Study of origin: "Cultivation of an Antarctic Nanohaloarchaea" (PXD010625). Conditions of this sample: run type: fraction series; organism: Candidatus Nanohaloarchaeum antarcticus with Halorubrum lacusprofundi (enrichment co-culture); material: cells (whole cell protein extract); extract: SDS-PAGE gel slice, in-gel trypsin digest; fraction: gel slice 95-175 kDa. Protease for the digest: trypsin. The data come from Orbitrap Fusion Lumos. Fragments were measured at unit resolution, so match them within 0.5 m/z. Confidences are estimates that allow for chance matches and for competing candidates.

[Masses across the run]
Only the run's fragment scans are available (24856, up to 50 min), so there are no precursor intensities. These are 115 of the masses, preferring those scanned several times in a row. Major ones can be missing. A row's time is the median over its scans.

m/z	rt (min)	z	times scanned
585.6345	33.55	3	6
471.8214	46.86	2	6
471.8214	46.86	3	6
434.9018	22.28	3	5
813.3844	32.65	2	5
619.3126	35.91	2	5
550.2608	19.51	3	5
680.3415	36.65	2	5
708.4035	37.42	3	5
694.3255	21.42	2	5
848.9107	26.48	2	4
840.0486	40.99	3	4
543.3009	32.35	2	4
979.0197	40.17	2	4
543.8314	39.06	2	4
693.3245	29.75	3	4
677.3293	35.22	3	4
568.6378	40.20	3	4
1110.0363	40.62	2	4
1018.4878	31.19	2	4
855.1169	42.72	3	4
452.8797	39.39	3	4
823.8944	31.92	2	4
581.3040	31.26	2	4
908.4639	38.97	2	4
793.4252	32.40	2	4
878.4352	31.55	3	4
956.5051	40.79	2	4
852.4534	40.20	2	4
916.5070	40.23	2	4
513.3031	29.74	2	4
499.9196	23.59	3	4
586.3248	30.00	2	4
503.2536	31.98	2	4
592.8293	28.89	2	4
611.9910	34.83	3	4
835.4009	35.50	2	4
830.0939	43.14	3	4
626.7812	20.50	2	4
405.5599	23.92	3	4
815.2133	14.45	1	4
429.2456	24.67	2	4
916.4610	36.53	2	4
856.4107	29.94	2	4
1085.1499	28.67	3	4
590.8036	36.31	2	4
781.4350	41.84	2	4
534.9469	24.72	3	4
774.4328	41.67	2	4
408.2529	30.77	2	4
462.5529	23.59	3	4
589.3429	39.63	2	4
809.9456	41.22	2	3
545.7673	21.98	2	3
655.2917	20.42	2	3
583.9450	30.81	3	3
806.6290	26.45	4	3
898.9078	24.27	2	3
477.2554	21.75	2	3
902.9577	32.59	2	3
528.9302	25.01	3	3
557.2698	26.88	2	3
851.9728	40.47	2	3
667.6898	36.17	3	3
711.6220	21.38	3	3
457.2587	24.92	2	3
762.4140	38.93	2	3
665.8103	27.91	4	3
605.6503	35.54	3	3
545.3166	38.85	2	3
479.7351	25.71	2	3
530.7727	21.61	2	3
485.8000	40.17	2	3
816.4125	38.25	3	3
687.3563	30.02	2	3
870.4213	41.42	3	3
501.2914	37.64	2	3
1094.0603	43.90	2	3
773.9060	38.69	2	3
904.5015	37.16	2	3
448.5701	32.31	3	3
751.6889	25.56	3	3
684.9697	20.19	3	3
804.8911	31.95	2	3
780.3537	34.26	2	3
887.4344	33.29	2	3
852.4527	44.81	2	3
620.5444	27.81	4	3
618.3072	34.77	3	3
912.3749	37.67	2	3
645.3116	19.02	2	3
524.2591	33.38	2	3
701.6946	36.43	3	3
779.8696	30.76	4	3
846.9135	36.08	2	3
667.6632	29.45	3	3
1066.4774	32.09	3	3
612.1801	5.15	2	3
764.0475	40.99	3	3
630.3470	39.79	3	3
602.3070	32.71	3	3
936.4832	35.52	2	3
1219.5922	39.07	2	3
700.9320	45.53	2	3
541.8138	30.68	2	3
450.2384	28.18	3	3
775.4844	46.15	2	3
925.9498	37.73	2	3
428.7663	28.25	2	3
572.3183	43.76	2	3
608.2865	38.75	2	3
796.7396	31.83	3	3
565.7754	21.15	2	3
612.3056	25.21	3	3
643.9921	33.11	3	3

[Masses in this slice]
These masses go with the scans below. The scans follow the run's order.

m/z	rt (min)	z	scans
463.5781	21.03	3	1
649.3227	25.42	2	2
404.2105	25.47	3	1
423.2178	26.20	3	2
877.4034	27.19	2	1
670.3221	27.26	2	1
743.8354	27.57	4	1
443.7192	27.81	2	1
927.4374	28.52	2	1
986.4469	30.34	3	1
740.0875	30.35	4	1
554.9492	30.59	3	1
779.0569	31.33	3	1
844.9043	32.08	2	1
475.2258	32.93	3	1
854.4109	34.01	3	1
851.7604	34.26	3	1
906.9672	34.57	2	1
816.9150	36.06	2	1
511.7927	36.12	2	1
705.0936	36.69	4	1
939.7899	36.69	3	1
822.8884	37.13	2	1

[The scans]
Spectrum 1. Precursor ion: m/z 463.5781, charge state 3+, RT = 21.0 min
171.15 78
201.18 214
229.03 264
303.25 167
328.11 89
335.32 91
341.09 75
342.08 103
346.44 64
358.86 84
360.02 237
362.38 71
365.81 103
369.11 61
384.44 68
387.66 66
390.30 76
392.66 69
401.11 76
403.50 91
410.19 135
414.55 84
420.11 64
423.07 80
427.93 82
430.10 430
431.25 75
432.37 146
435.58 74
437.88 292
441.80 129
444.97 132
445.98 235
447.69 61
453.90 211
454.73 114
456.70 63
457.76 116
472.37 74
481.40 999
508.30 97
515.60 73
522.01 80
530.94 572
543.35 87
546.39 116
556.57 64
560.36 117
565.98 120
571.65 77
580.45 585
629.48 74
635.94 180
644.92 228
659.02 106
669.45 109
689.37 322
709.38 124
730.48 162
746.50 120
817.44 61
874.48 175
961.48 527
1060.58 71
Matches:
1. VEVVSGKEQEGAR as its M+1 isotope | confident, 99%
Assignments:
y9^2: 481.40
y11^2: 580.45
y10^2: 530.94
y9: 961.48
y6: 689.37
y8^2: 437.88
y12^2: 644.92
a2: 201.18
y12-H2O^2: 635.94
y8: 874.48
y3: 303.25
y4: 432.37
y5: 560.36
b3: 328.11
y9-H2O^2: 472.37
y10: 1060.58
y7: 817.44

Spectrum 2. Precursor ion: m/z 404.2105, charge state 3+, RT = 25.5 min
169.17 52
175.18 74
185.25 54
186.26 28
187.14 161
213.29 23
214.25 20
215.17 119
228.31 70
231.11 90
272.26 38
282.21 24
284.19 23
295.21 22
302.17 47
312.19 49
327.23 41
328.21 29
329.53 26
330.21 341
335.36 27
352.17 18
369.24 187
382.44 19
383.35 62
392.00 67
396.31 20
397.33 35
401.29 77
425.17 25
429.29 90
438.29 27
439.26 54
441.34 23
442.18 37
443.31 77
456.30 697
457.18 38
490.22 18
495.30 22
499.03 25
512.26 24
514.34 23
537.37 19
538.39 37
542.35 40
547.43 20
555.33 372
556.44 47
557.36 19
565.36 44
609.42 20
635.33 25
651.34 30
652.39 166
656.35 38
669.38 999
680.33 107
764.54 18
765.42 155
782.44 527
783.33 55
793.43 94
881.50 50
Matches:
1. VDDVLNVSGHR | tentative, 50%
2. VDDVINVSGHR | tentative, 50%
Assignments for the leading candidate:
y6: 669.38
y4: 456.30
y7: 782.44
y5: 555.33
b3: 330.21
y3: 369.24
y6-NH3: 652.39
a2: 187.14
y7-NH3: 765.42
b2: 215.17
b4: 429.29
y1: 175.18
y7+i: 783.33
y4-NH3: 439.26
a3: 302.17
b5: 542.35
b6: 656.35
y4+i: 457.18
y4-H2O: 438.29
y6^2: 335.36

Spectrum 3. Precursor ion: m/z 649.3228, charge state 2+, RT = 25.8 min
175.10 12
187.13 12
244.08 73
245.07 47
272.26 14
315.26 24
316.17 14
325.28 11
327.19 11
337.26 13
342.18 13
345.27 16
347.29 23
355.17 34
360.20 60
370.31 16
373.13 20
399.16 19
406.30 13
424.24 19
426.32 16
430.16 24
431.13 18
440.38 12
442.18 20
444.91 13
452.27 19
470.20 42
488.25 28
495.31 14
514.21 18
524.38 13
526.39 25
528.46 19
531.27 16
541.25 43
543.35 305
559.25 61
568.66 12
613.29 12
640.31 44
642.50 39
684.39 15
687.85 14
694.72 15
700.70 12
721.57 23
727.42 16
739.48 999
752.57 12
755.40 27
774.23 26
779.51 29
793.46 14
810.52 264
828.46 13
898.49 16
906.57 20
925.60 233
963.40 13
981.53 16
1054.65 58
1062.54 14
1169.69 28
Matches:
1. GADEDAPVPVTAR | confident, 99%
Assignments:
y7: 739.48
y5: 543.35
y8: 810.52
y9: 925.60
b3: 244.08
b6: 559.25
y10: 1054.65
parent-H2O^2: 640.31
b6-H2O: 541.25
b5-H2O: 470.20
y6: 642.50
b4-H2O: 355.17
y11: 1169.69
b5: 488.25
b8: 755.40
y5-NH3: 526.39
y7-H2O: 721.57
y3: 347.29
b4: 373.13

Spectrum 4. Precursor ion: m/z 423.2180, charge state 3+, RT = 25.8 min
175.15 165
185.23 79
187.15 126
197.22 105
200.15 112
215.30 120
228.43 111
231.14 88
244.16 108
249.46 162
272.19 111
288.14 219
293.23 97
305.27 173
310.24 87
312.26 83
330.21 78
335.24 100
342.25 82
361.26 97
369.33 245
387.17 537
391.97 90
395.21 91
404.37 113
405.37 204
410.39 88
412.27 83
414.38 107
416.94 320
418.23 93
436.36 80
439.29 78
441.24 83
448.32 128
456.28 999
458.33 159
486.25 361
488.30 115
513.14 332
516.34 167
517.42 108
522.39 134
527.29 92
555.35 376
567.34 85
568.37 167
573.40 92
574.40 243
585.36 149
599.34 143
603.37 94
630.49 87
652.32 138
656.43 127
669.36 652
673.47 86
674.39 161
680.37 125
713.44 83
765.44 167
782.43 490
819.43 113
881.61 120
Matches:
1. (+57.02)-VDDVLNVSGHR | doubtful, 30%
2. (+57.02)-VDDVINVSGHR | doubtful, 30%
3. VDD(+57.02)VLNVSGHR | doubtful, 15%
Assignments for the leading candidate:
y4: 456.28
y6: 669.36
b3: 387.17
y7: 782.43
y5: 555.35
b4: 486.25
y3: 369.33
y1: 175.15
b5: 599.34
y8: 881.61
b2: 272.19
a2: 244.16
y6^2: 335.24
y7^2: 391.97
y2: 312.26
y8^2 or b8-H2O^2: 441.24
b6: 713.44
y3^2: 185.23
y4-NH3: 439.29

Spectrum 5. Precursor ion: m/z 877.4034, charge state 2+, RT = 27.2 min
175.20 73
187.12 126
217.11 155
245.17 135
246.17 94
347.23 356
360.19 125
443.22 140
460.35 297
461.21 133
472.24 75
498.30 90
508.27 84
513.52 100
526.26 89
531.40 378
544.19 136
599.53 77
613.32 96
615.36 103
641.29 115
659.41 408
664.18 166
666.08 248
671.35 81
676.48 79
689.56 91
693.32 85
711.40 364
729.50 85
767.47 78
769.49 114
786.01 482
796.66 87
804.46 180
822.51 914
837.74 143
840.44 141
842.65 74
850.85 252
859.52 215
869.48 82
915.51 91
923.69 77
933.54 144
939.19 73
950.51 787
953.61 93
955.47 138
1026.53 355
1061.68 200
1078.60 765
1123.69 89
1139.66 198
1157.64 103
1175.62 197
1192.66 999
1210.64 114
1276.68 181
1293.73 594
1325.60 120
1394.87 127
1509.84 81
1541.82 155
Matches:
1. DEDTTNQQYQALTAR | confident, 99%
Assignments:
y10: 1192.66
y7: 822.51
y8: 950.51
y9: 1078.60
y11: 1293.73
y6: 659.41
y5: 531.40
y3: 347.23
y4: 460.35
y9-NH3: 1061.68
y10-NH3: 1175.62
y11-NH3: 1276.68
y7-H2O or b7: 804.46
a2: 217.11
y8-NH3: 933.54
b4-H2O: 443.22
b5-H2O: 544.19
b2: 245.17
b4: 461.21
y12: 1394.87
b3: 360.19
y2: 246.17
y13: 1509.84
b6: 676.48
y1: 175.20

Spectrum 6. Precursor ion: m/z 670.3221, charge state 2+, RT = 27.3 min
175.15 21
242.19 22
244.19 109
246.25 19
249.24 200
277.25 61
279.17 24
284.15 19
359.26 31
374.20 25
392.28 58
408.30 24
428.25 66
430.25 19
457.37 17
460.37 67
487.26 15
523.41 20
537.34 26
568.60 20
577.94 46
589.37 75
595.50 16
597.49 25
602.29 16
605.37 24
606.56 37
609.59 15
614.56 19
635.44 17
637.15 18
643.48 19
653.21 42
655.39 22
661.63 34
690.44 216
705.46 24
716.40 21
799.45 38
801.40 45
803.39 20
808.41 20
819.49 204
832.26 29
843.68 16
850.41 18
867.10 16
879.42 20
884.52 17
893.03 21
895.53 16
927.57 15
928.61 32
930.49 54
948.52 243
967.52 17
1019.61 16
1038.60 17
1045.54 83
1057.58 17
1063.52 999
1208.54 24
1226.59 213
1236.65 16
Matches:
1. LYDEETETLAR | confident, 99%
Assignments:
y9: 1063.52
y8: 948.52
y6: 690.44
y10: 1226.59
y7: 819.49
a2: 249.24
y9-H2O: 1045.54
y5: 589.37
y4: 460.37
b2: 277.25
b3: 392.28
y8-H2O: 930.49
y7-H2O: 801.40
y3: 359.26
b3-H2O: 374.20
y10-H2O: 1208.54
y1: 175.15
y2: 246.25

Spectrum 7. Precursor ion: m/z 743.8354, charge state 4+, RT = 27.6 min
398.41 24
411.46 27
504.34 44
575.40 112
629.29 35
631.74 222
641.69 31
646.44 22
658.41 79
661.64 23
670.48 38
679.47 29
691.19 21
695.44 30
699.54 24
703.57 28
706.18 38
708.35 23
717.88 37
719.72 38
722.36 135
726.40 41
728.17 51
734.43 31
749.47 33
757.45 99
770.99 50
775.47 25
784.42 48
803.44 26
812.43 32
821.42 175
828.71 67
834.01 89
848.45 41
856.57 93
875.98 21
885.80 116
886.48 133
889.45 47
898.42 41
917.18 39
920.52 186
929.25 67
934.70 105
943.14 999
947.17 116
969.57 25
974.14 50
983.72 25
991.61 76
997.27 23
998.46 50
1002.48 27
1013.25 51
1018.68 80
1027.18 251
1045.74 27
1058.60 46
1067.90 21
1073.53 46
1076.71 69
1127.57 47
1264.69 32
Matches:
1. ARDNAGNIADEHFQ(+0.98)DDNPAVVM(+15.99)ANSGAR | fairly confident, 85%
2. ARDNAGNIADEHFQDDN(+0.98)PAVVM(+15.99)ANSGAR | doubtful, 10%
Assignments for the leading candidate:
b17^2: 943.14
b19^2: 1027.18
y9: 920.52
y8: 821.42
y7: 722.36
b16^2: 885.80
y6: 575.40
b14^2: 770.99
b10: 998.46
b11: 1127.57
y5: 504.34
b12: 1264.69
b8: 812.43
y8-H2O: 803.44

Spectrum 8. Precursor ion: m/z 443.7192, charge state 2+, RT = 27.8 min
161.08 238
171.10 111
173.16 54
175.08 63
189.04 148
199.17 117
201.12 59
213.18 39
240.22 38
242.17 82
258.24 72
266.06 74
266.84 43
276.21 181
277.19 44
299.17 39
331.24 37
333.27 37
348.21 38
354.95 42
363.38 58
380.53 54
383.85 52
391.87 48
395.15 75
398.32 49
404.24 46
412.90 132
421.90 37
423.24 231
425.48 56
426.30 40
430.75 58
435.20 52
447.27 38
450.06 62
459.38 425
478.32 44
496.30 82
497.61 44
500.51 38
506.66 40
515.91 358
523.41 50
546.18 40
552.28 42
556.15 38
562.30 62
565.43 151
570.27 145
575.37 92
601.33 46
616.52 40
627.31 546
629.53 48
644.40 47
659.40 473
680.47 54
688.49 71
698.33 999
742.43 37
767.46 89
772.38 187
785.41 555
Matches:
1. TSAGFFEK | confident, 98%
Assignments:
y6: 698.33
y7: 785.41
y5: 627.31
a2: 161.08
y3: 423.24
y2: 276.21
b2: 189.04
y4: 570.27
b2-H2O: 171.10
y7-H2O: 767.46
b3-H2O: 242.17
y4-H2O: 552.28
b4-H2O: 299.17

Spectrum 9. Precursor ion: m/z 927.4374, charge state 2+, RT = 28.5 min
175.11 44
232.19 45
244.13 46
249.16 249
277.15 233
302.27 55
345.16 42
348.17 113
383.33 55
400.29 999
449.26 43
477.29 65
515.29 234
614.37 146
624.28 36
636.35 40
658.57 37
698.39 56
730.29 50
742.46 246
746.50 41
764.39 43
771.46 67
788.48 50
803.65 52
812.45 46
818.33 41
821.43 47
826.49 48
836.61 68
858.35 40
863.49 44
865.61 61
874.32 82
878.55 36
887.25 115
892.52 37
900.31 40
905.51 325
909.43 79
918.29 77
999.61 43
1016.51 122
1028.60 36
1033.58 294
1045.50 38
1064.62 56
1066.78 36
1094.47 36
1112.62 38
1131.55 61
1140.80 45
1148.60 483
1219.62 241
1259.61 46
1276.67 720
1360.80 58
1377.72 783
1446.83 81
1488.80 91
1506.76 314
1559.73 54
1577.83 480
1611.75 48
Matches:
1. YLAETGADQYQVDPAGR | confident, 99%
Assignments:
y4: 400.29
y13: 1377.72
y12: 1276.67
y10: 1148.60
y15: 1577.83
y8: 905.51
y14: 1506.76
y9: 1033.58
a2: 249.16
y7: 742.46
y11: 1219.62
y5: 515.29
b2: 277.15
y6: 614.37
y9-NH3: 1016.51
b3: 348.17
y14-H2O: 1488.80
b4: 477.29
y10-NH3: 1131.55
y4-NH3: 383.33
y15-H2O: 1559.73
b8: 821.43
y12-NH3: 1259.61
y2: 232.19
y1: 175.11
a4: 449.26
b10: 1112.62
b10-H2O: 1094.47

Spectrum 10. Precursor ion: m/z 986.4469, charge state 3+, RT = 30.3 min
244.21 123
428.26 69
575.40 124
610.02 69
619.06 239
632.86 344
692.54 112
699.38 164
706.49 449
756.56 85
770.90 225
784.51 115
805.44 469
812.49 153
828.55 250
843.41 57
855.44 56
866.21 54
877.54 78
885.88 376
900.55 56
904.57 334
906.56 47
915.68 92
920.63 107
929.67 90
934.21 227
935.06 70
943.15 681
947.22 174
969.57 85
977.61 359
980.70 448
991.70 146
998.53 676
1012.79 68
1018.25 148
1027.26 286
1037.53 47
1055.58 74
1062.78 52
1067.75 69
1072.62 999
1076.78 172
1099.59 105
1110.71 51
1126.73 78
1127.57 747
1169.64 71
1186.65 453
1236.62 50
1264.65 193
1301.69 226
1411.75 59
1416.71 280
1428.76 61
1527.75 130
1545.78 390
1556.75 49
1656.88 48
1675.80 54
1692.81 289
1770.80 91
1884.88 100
Matches:
1. ARDNAGNIADEHFQ(+0.98)DDNPAVVMANSGAR as its M+1 isotope | fairly confident, 90%
Assignments:
y11: 1072.62
b11: 1127.57
b17^2: 943.15
b10: 998.53
y8: 805.44
y12: 1186.65
y7 or b13^2: 706.49
y15: 1545.78
b16^2: 885.88
b12^2: 632.86
y9: 904.57
y16: 1692.81
b19^2: 1027.26
y14: 1416.71
b15^2: 828.55
b17-H2O^2: 934.21
y13: 1301.69
b14^2: 770.90
b12: 1264.65
b20^2: 1076.78
b7: 699.38
b8: 812.49
b19-H2O^2: 1018.25
b18^2: 991.70
y15-H2O: 1527.75
y6: 575.40
a8: 784.51
a11: 1099.59
b17: 1884.88
y17^2: 915.68
b16: 1770.80
y11-NH3: 1055.58
y12-NH3: 1169.64
b20-H2O^2: 1067.75
b13: 1411.75
a9: 855.44
y16-NH3: 1675.80
a12: 1236.62
y17-H2O^2: 906.56
y19^2: 1037.53

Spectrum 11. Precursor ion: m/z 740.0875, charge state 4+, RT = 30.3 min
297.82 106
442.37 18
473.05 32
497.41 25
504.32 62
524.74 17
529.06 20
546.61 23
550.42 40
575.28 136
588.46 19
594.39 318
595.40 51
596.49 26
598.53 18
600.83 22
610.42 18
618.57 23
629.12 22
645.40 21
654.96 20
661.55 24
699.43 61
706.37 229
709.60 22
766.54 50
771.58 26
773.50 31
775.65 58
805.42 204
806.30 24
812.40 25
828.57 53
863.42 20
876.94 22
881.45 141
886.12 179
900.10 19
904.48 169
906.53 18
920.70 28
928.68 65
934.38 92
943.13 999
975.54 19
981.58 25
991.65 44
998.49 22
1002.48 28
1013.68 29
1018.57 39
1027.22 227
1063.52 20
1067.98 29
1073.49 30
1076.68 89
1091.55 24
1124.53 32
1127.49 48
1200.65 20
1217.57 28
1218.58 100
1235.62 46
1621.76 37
Matches:
1. ARDNAGNIADEHFQDDN(+0.98)PAVVMANSGAR as its M+1 isotope | tentative, 55%
2. ARDNAGNIADEHFQ(+0.98)DDNPAVVMANSGAR as its M+1 isotope | doubtful, 35%
Assignments for the leading candidate:
b17^2: 943.13
y12^2: 594.39
y7: 706.37
b19^2: 1027.22
y8: 805.42
y9: 904.48
y6: 575.28
b17-NH3^2 or b17-H2O^2: 934.38
b20^2: 1076.68
y5: 504.32
b7: 699.43
b11: 1127.49
b18^2: 991.65
y15^2: 773.50
b8: 812.40
y8+i: 806.30
b10: 998.49
y10: 975.54

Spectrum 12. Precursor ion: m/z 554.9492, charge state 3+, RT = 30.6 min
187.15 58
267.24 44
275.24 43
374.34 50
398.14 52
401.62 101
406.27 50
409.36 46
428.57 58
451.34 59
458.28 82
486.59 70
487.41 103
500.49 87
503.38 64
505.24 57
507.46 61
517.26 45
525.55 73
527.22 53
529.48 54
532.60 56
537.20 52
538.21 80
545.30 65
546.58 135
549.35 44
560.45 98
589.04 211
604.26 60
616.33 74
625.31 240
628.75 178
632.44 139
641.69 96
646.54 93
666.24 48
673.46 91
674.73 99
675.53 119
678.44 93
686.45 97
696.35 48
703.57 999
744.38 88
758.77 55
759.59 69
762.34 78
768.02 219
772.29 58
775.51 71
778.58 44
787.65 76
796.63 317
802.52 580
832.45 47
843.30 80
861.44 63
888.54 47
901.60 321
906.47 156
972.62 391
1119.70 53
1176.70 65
Matches:
1. AGEGGDGFAVVAEEVKK | confident, 99%
Assignments:
y14^2 or y6: 703.57
y7: 802.52
y9: 972.62
y8: 901.60
y16^2: 796.63
y15^2: 768.02
y11^2: 589.04
y5: 632.44
y13^2: 674.73
y10^2: 560.45
y6-NH3: 686.45
y12^2: 646.54
b9-H2O: 744.38
b9: 762.34
y11: 1176.70
y4: 503.38
b10: 861.44
y8^2: 451.34
y10: 1119.70
y3: 374.34
y2: 275.24

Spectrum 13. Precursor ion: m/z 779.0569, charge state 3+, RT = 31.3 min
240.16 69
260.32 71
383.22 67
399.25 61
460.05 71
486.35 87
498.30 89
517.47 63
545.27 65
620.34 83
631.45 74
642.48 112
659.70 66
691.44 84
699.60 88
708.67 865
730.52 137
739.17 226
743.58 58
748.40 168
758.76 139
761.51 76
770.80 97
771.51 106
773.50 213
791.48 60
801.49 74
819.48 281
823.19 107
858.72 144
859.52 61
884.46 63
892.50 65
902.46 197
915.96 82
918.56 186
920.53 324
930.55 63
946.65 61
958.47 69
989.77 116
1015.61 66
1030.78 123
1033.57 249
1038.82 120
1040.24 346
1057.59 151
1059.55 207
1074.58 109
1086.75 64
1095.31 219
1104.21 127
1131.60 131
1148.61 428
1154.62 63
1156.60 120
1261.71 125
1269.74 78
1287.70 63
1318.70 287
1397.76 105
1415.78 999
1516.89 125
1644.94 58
Matches:
1. KQTFDAGATPGLDDFERPELK | confident, 99%
Assignments:
y12: 1415.78
y12^2: 708.67
y9: 1148.61
y19^2: 1040.24
b9: 920.53
y11: 1318.70
b8: 819.48
y8: 1033.57
b20^2 or y20-H2O^2: 1095.31
parent-H2O^3: 773.50
b9-H2O: 902.46
y7: 918.56
b7: 748.40
b11-NH3: 1057.59
y16^2: 858.72
y13^2: 758.76
y9-NH3: 1131.60
y20^2: 1104.21
y13: 1516.89
y10: 1261.71
b19^2: 1038.82
y18^2: 989.77
y5: 642.48
b11: 1074.58
y15^2: 823.19
y6: 771.51
y12-H2O: 1397.76
y12-H2O^2: 699.60
y4: 486.35
b6: 691.44
b5: 620.34
y17^2: 915.96
y10^2: 631.45
b8-H2O: 801.49
y7^2: 460.05
y2: 260.32
b2-NH3: 240.16
y8-H2O: 1015.61
a9: 892.50
y8^2: 517.47
a8: 791.48
y15: 1644.94

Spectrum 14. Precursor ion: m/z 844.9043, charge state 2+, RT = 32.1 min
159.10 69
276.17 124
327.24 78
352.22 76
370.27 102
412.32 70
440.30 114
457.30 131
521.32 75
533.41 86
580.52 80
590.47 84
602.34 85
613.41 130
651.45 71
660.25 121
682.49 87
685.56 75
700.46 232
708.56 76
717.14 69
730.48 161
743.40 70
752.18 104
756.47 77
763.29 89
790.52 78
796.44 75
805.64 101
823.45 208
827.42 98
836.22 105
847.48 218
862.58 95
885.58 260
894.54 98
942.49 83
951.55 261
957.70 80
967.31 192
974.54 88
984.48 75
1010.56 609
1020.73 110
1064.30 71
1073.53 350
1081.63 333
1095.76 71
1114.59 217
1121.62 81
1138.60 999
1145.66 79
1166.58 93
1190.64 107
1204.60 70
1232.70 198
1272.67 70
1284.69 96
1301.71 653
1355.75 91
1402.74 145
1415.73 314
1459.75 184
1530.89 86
Matches:
1. SAAGTYGAYFSRPGNGI | confident, 99%
Assignments:
y11: 1138.60
y12: 1301.71
y9: 1010.56
y10: 1081.63
y7: 700.46
y8: 847.48
b12: 1232.70
y14: 1459.75
y14^2: 730.48
y13: 1402.74
y5: 457.30
y6: 613.41
y5-NH3: 440.30
parent-H2O^2: 836.22
b5-H2O: 370.27
y12-NH3: 1284.69
y7-H2O: 682.49
y15: 1530.89
b6-H2O: 533.41
y11-NH3: 1121.62
a12: 1204.60
b2: 159.10

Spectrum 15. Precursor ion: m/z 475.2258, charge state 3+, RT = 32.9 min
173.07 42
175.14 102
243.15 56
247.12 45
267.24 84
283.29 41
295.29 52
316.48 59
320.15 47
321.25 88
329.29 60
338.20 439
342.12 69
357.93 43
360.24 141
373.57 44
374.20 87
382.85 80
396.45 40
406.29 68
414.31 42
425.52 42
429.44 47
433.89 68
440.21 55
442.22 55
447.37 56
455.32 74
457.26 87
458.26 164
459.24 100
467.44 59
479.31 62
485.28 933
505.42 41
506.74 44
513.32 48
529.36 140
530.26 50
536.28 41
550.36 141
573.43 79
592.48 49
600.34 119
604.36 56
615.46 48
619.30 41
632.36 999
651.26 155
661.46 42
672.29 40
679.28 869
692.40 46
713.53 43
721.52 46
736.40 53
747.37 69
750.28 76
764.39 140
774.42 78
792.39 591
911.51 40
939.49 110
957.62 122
Matches:
1. AEHPDELFFYR | fairly confident, 95%
Assignments:
y4: 632.36
y3: 485.28
b6: 679.28
b7: 792.39
y2 or b3: 338.20
a6: 651.26
b5: 550.36
a7: 764.39
b8: 939.49
y1: 175.14
y2-NH3 or b3-NH3: 321.25
b7-H2O: 774.42

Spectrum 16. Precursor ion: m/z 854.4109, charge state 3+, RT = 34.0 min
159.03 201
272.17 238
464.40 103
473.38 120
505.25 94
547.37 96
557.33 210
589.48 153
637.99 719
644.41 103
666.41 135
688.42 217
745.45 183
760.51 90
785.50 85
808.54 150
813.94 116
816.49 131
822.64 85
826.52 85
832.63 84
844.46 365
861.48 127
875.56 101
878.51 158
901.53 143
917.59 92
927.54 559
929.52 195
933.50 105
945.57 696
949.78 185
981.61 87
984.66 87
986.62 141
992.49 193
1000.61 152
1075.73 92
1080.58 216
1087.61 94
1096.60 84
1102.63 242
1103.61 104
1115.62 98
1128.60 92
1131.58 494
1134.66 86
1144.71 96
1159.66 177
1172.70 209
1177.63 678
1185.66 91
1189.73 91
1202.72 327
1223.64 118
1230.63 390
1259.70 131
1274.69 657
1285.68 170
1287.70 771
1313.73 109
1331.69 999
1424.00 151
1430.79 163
Matches:
1. RVEATDGITWVGPPSDAMETLGEK as its M+2 isotope | fairly confident, 85%
Assignments:
y13: 1331.69
y12^2: 637.99
y11: 1177.63
y12: 1274.69
y10: 1080.58
b5: 557.33
W immonium: 159.03
y11-H2O: 1159.66
b12: 1285.68
y14: 1430.79
y8: 878.51
y11^2: 589.48
y13^2: 666.41
y8-NH3: 861.48
b18-H2O^2: 933.50
a6: 644.41
y5: 547.37
b16-H2O^2: 832.63

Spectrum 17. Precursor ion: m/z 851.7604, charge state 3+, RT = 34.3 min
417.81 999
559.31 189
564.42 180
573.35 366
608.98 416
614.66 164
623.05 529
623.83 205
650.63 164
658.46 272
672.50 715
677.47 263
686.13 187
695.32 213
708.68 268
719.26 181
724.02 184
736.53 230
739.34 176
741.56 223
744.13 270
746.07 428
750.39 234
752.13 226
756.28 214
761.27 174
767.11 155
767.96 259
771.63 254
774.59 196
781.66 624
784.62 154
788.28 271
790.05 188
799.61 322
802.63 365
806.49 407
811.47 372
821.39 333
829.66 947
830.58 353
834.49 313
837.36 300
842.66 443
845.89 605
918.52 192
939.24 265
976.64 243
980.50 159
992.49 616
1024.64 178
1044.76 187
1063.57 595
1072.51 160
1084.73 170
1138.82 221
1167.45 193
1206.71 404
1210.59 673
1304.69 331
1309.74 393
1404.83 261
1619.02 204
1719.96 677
Matches:
1. RYRENDTPLVVFAGEELGTGSSR | confident, 99%
Assignments:
b6^2: 417.81
b11^2: 672.50
y17: 1719.96
y12: 1210.59
b13^2: 781.66
y10: 992.49
parent-H2O^3: 845.89
y11: 1063.57
b10^2: 623.05
b12^2: 746.07
y8: 806.49
y13: 1309.74
b9^2: 573.35
b6: 834.49
b16^2: 939.24
y7: 677.47
y16 or b14: 1619.02
y6: 564.42
y15^2: 761.27

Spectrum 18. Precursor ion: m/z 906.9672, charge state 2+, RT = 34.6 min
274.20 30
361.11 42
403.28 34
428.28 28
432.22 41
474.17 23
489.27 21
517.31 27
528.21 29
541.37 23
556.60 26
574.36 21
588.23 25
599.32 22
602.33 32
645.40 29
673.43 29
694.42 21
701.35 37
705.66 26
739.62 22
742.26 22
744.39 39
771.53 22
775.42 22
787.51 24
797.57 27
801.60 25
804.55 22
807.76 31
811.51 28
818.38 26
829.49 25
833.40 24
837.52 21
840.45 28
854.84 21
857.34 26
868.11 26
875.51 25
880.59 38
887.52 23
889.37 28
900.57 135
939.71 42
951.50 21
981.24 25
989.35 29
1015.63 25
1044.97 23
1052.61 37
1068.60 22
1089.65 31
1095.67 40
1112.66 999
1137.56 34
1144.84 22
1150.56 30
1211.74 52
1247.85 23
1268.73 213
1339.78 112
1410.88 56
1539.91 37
Matches:
1. LC(+57.02)EAAGVPDGVVNVVTGR | confident, 99%
Assignments:
y11: 1112.66
y13: 1268.73
y9: 900.57
y14: 1339.78
y15: 1410.88
y12: 1211.74
y4: 432.22
y11-NH3: 1095.67
y7: 744.39
y16: 1539.91
b7: 701.35
b3: 403.28
b6: 602.33
b2: 274.20
b12-H2O: 1150.56
y6: 645.40
a7: 673.43
a5: 517.31
y10: 1015.63
b4: 474.17
a6: 574.36

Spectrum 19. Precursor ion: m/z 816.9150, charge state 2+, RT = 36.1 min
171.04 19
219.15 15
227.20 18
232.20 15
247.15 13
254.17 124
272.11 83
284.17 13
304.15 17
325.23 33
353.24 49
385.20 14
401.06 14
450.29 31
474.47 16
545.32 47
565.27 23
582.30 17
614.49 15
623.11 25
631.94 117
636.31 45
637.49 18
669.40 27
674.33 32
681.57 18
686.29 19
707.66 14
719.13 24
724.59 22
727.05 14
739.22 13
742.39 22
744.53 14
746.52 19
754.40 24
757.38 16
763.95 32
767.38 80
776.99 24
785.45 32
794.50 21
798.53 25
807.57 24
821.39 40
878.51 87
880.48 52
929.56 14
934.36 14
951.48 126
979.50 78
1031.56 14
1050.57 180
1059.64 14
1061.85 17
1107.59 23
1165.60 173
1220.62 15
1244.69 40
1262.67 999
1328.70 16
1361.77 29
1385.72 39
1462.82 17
Matches:
1. GLTVPDATGFEALEGR | confident, 99%
Assignments:
y12: 1262.67
y10: 1050.57
y11: 1165.60
b3-H2O: 254.17
y12^2: 631.94
y8: 878.51
b3: 272.11
y9: 979.50
b4-H2O: 353.24
y5: 545.32
b7-H2O: 636.31
y7: 821.39
y6: 674.33
b5-H2O: 450.29
y13: 1361.77
b6-H2O: 565.27
b9-H2O: 794.50
b7-H2O+i: 637.49
y2: 232.20

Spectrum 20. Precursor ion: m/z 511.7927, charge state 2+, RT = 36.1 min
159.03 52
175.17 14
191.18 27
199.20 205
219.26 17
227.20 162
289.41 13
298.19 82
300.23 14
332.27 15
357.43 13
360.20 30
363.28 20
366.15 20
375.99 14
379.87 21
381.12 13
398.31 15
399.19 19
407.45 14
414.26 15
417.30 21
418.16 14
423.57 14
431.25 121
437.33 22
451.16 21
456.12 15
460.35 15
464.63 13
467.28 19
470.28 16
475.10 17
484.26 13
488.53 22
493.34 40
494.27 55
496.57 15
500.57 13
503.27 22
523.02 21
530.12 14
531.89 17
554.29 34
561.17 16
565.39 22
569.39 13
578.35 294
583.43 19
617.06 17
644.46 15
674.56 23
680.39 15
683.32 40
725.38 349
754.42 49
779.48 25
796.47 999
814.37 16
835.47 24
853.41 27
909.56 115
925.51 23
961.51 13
Matches:
1. LLAFFAANR | confident, 99%
Assignments:
y7: 796.47
y6: 725.38
y5: 578.35
a2: 199.20
b2: 227.20
y4: 431.25
y8: 909.56
b3: 298.19
y3: 360.20
y7-NH3: 779.48
a4: 417.30
y6^2: 363.28

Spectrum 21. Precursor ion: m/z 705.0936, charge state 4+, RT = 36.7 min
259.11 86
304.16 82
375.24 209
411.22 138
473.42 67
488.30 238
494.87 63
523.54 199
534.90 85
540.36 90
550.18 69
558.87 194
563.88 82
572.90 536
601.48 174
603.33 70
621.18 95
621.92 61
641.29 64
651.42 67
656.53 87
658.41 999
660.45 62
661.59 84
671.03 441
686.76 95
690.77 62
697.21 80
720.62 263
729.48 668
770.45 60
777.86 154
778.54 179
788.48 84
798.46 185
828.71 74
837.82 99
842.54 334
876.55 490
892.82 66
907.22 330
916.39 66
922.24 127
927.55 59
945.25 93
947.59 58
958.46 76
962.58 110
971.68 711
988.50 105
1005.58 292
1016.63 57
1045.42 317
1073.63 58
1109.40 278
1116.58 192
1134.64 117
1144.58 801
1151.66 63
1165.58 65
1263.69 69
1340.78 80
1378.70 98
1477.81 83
Matches:
1. SKRDDADAEGVPVVDEEEFAGLLAER | confident, 99%
Assignments:
y6: 658.41
b11: 1144.58
b18^2: 971.68
y7: 729.48
b11^2: 572.90
y8: 876.55
b13^2: 671.03
b16^2: 842.54
b17^2: 907.22
b10 or b19^2: 1045.42
y9: 1005.58
b21^2: 1109.40
b14^2: 720.62
y4: 488.30
y3: 375.24
b10^2: 523.54
y10-H2O or a11: 1116.58
y5: 601.48
b15^2: 777.86
y10: 1134.64
b18-H2O^2: 962.58
b9: 988.50
y15^2: 837.82
y12: 1378.70
b7: 788.48
y13: 1477.81
y2: 304.16
b13: 1340.78
y11: 1263.69
b22^2: 1165.58
b9^2: 494.87
b7-H2O: 770.45

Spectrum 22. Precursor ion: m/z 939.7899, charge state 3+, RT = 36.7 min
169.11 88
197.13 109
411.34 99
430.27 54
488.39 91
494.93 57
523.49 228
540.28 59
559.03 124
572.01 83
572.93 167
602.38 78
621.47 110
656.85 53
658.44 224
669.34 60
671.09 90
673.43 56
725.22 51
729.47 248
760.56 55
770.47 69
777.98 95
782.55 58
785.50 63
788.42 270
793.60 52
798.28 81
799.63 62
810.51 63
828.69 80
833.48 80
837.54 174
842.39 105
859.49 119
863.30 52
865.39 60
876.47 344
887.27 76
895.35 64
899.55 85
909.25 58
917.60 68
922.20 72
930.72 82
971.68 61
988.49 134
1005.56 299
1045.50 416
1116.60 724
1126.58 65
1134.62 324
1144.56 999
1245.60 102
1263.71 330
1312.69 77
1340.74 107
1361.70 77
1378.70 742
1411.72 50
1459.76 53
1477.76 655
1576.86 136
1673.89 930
Same neutral mass as scan 21, in a different charge state and at about the same time. The peaks in common include scan 21's y7, y8, y9, y10, y11, y12, y13 and y15^2.
Matches:
1. SKRDDADAEGVPVVDEEEFAGLLAER | confident, 99%
Assignments:
b11: 1144.56
y15: 1673.89
y12: 1378.70
a11 or y10-H2O: 1116.60
y13: 1477.76
b10: 1045.50
y8: 876.47
y11: 1263.71
y10: 1134.62
y9: 1005.56
b7: 788.42
y7: 729.47
b10^2: 523.49
y6: 658.44
y15^2: 837.54
b11^2: 572.93
y14: 1576.86
b9: 988.49
b8: 859.49
b12^2: 621.47
b13: 1340.74
b16^2 or b8-NH3: 842.39
y11-H2O: 1245.60
b15^2: 777.98
y4: 488.39
b13^2: 671.09
y15-H2O^2: 828.69
b16-H2O^2: 833.48
b5: 602.38
y12-NH3: 1361.70
y16^2: 887.27
b7-H2O: 770.47
b11-H2O: 1126.58
b9^2: 494.93
b6: 673.43
b8^2: 430.27
y13-H2O: 1459.76

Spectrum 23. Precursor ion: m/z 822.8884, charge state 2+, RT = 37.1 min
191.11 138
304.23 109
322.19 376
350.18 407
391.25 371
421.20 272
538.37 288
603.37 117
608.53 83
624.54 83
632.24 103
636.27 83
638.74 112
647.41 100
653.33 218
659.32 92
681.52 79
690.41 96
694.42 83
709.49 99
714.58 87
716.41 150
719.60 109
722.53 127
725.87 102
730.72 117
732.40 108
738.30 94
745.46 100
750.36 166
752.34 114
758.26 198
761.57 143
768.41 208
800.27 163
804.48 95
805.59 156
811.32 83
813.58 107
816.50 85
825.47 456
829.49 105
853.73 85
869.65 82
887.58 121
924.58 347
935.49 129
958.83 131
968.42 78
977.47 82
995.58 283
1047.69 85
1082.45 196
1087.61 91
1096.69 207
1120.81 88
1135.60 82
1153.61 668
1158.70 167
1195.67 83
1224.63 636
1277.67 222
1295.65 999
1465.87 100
Matches:
1. YWAAGTAVGDDFPFK | confident, 99%
Assignments:
y13: 1295.65
y11: 1153.61
y12: 1224.63
y7: 825.47
b2: 350.18
a2: 322.19
y3: 391.25
y8: 924.58
y4: 538.37
y9: 995.58
b3: 421.20
y13-H2O: 1277.67
y5: 653.33
y6: 768.41
y10: 1096.69
y6-H2O: 750.36
b6-H2O: 632.24
y11-H2O: 1135.60

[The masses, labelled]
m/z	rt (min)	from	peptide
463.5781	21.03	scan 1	VEVVSGKEQEGAR as its M+1 isotope
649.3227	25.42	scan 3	GADEDAPVPVTAR
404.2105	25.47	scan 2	VDDVLNVSGHR (I or L uncertain)
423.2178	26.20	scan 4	(+57.02)-VDDVLNVSGHR (only a guess)
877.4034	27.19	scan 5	DEDTTNQQYQALTAR
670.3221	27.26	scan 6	LYDEETETLAR
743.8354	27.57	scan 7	ARDNAGNIADEHFQ(+0.98)DDNPAVVM(+15.99)ANSGAR (site uncertain)
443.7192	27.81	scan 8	TSAGFFEK
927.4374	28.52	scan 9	YLAETGADQYQVDPAGR
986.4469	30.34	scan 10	ARDNAGNIADEHFQ(+0.98)DDNPAVVMANSGAR as its M+1 isotope
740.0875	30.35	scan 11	ARDNAGNIADEHFQDDN(+0.98)PAVVMANSGAR as its M+1 isotope (uncertain)
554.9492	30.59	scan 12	AGEGGDGFAVVAEEVKK
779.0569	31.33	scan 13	KQTFDAGATPGLDDFERPELK
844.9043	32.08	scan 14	SAAGTYGAYFSRPGNGI
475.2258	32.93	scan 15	AEHPDELFFYR
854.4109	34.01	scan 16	RVEATDGITWVGPPSDAMETLGEK as its M+2 isotope
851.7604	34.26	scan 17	RYRENDTPLVVFAGEELGTGSSR
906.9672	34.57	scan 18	LC(+57.02)EAAGVPDGVVNVVTGR
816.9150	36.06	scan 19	GLTVPDATGFEALEGR
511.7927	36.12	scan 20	LLAFFAANR
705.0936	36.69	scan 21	SKRDDADAEGVPVVDEEEFAGLLAER
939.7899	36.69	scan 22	SKRDDADAEGVPVVDEEEFAGLLAER
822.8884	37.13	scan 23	YWAAGTAVGDDFPFK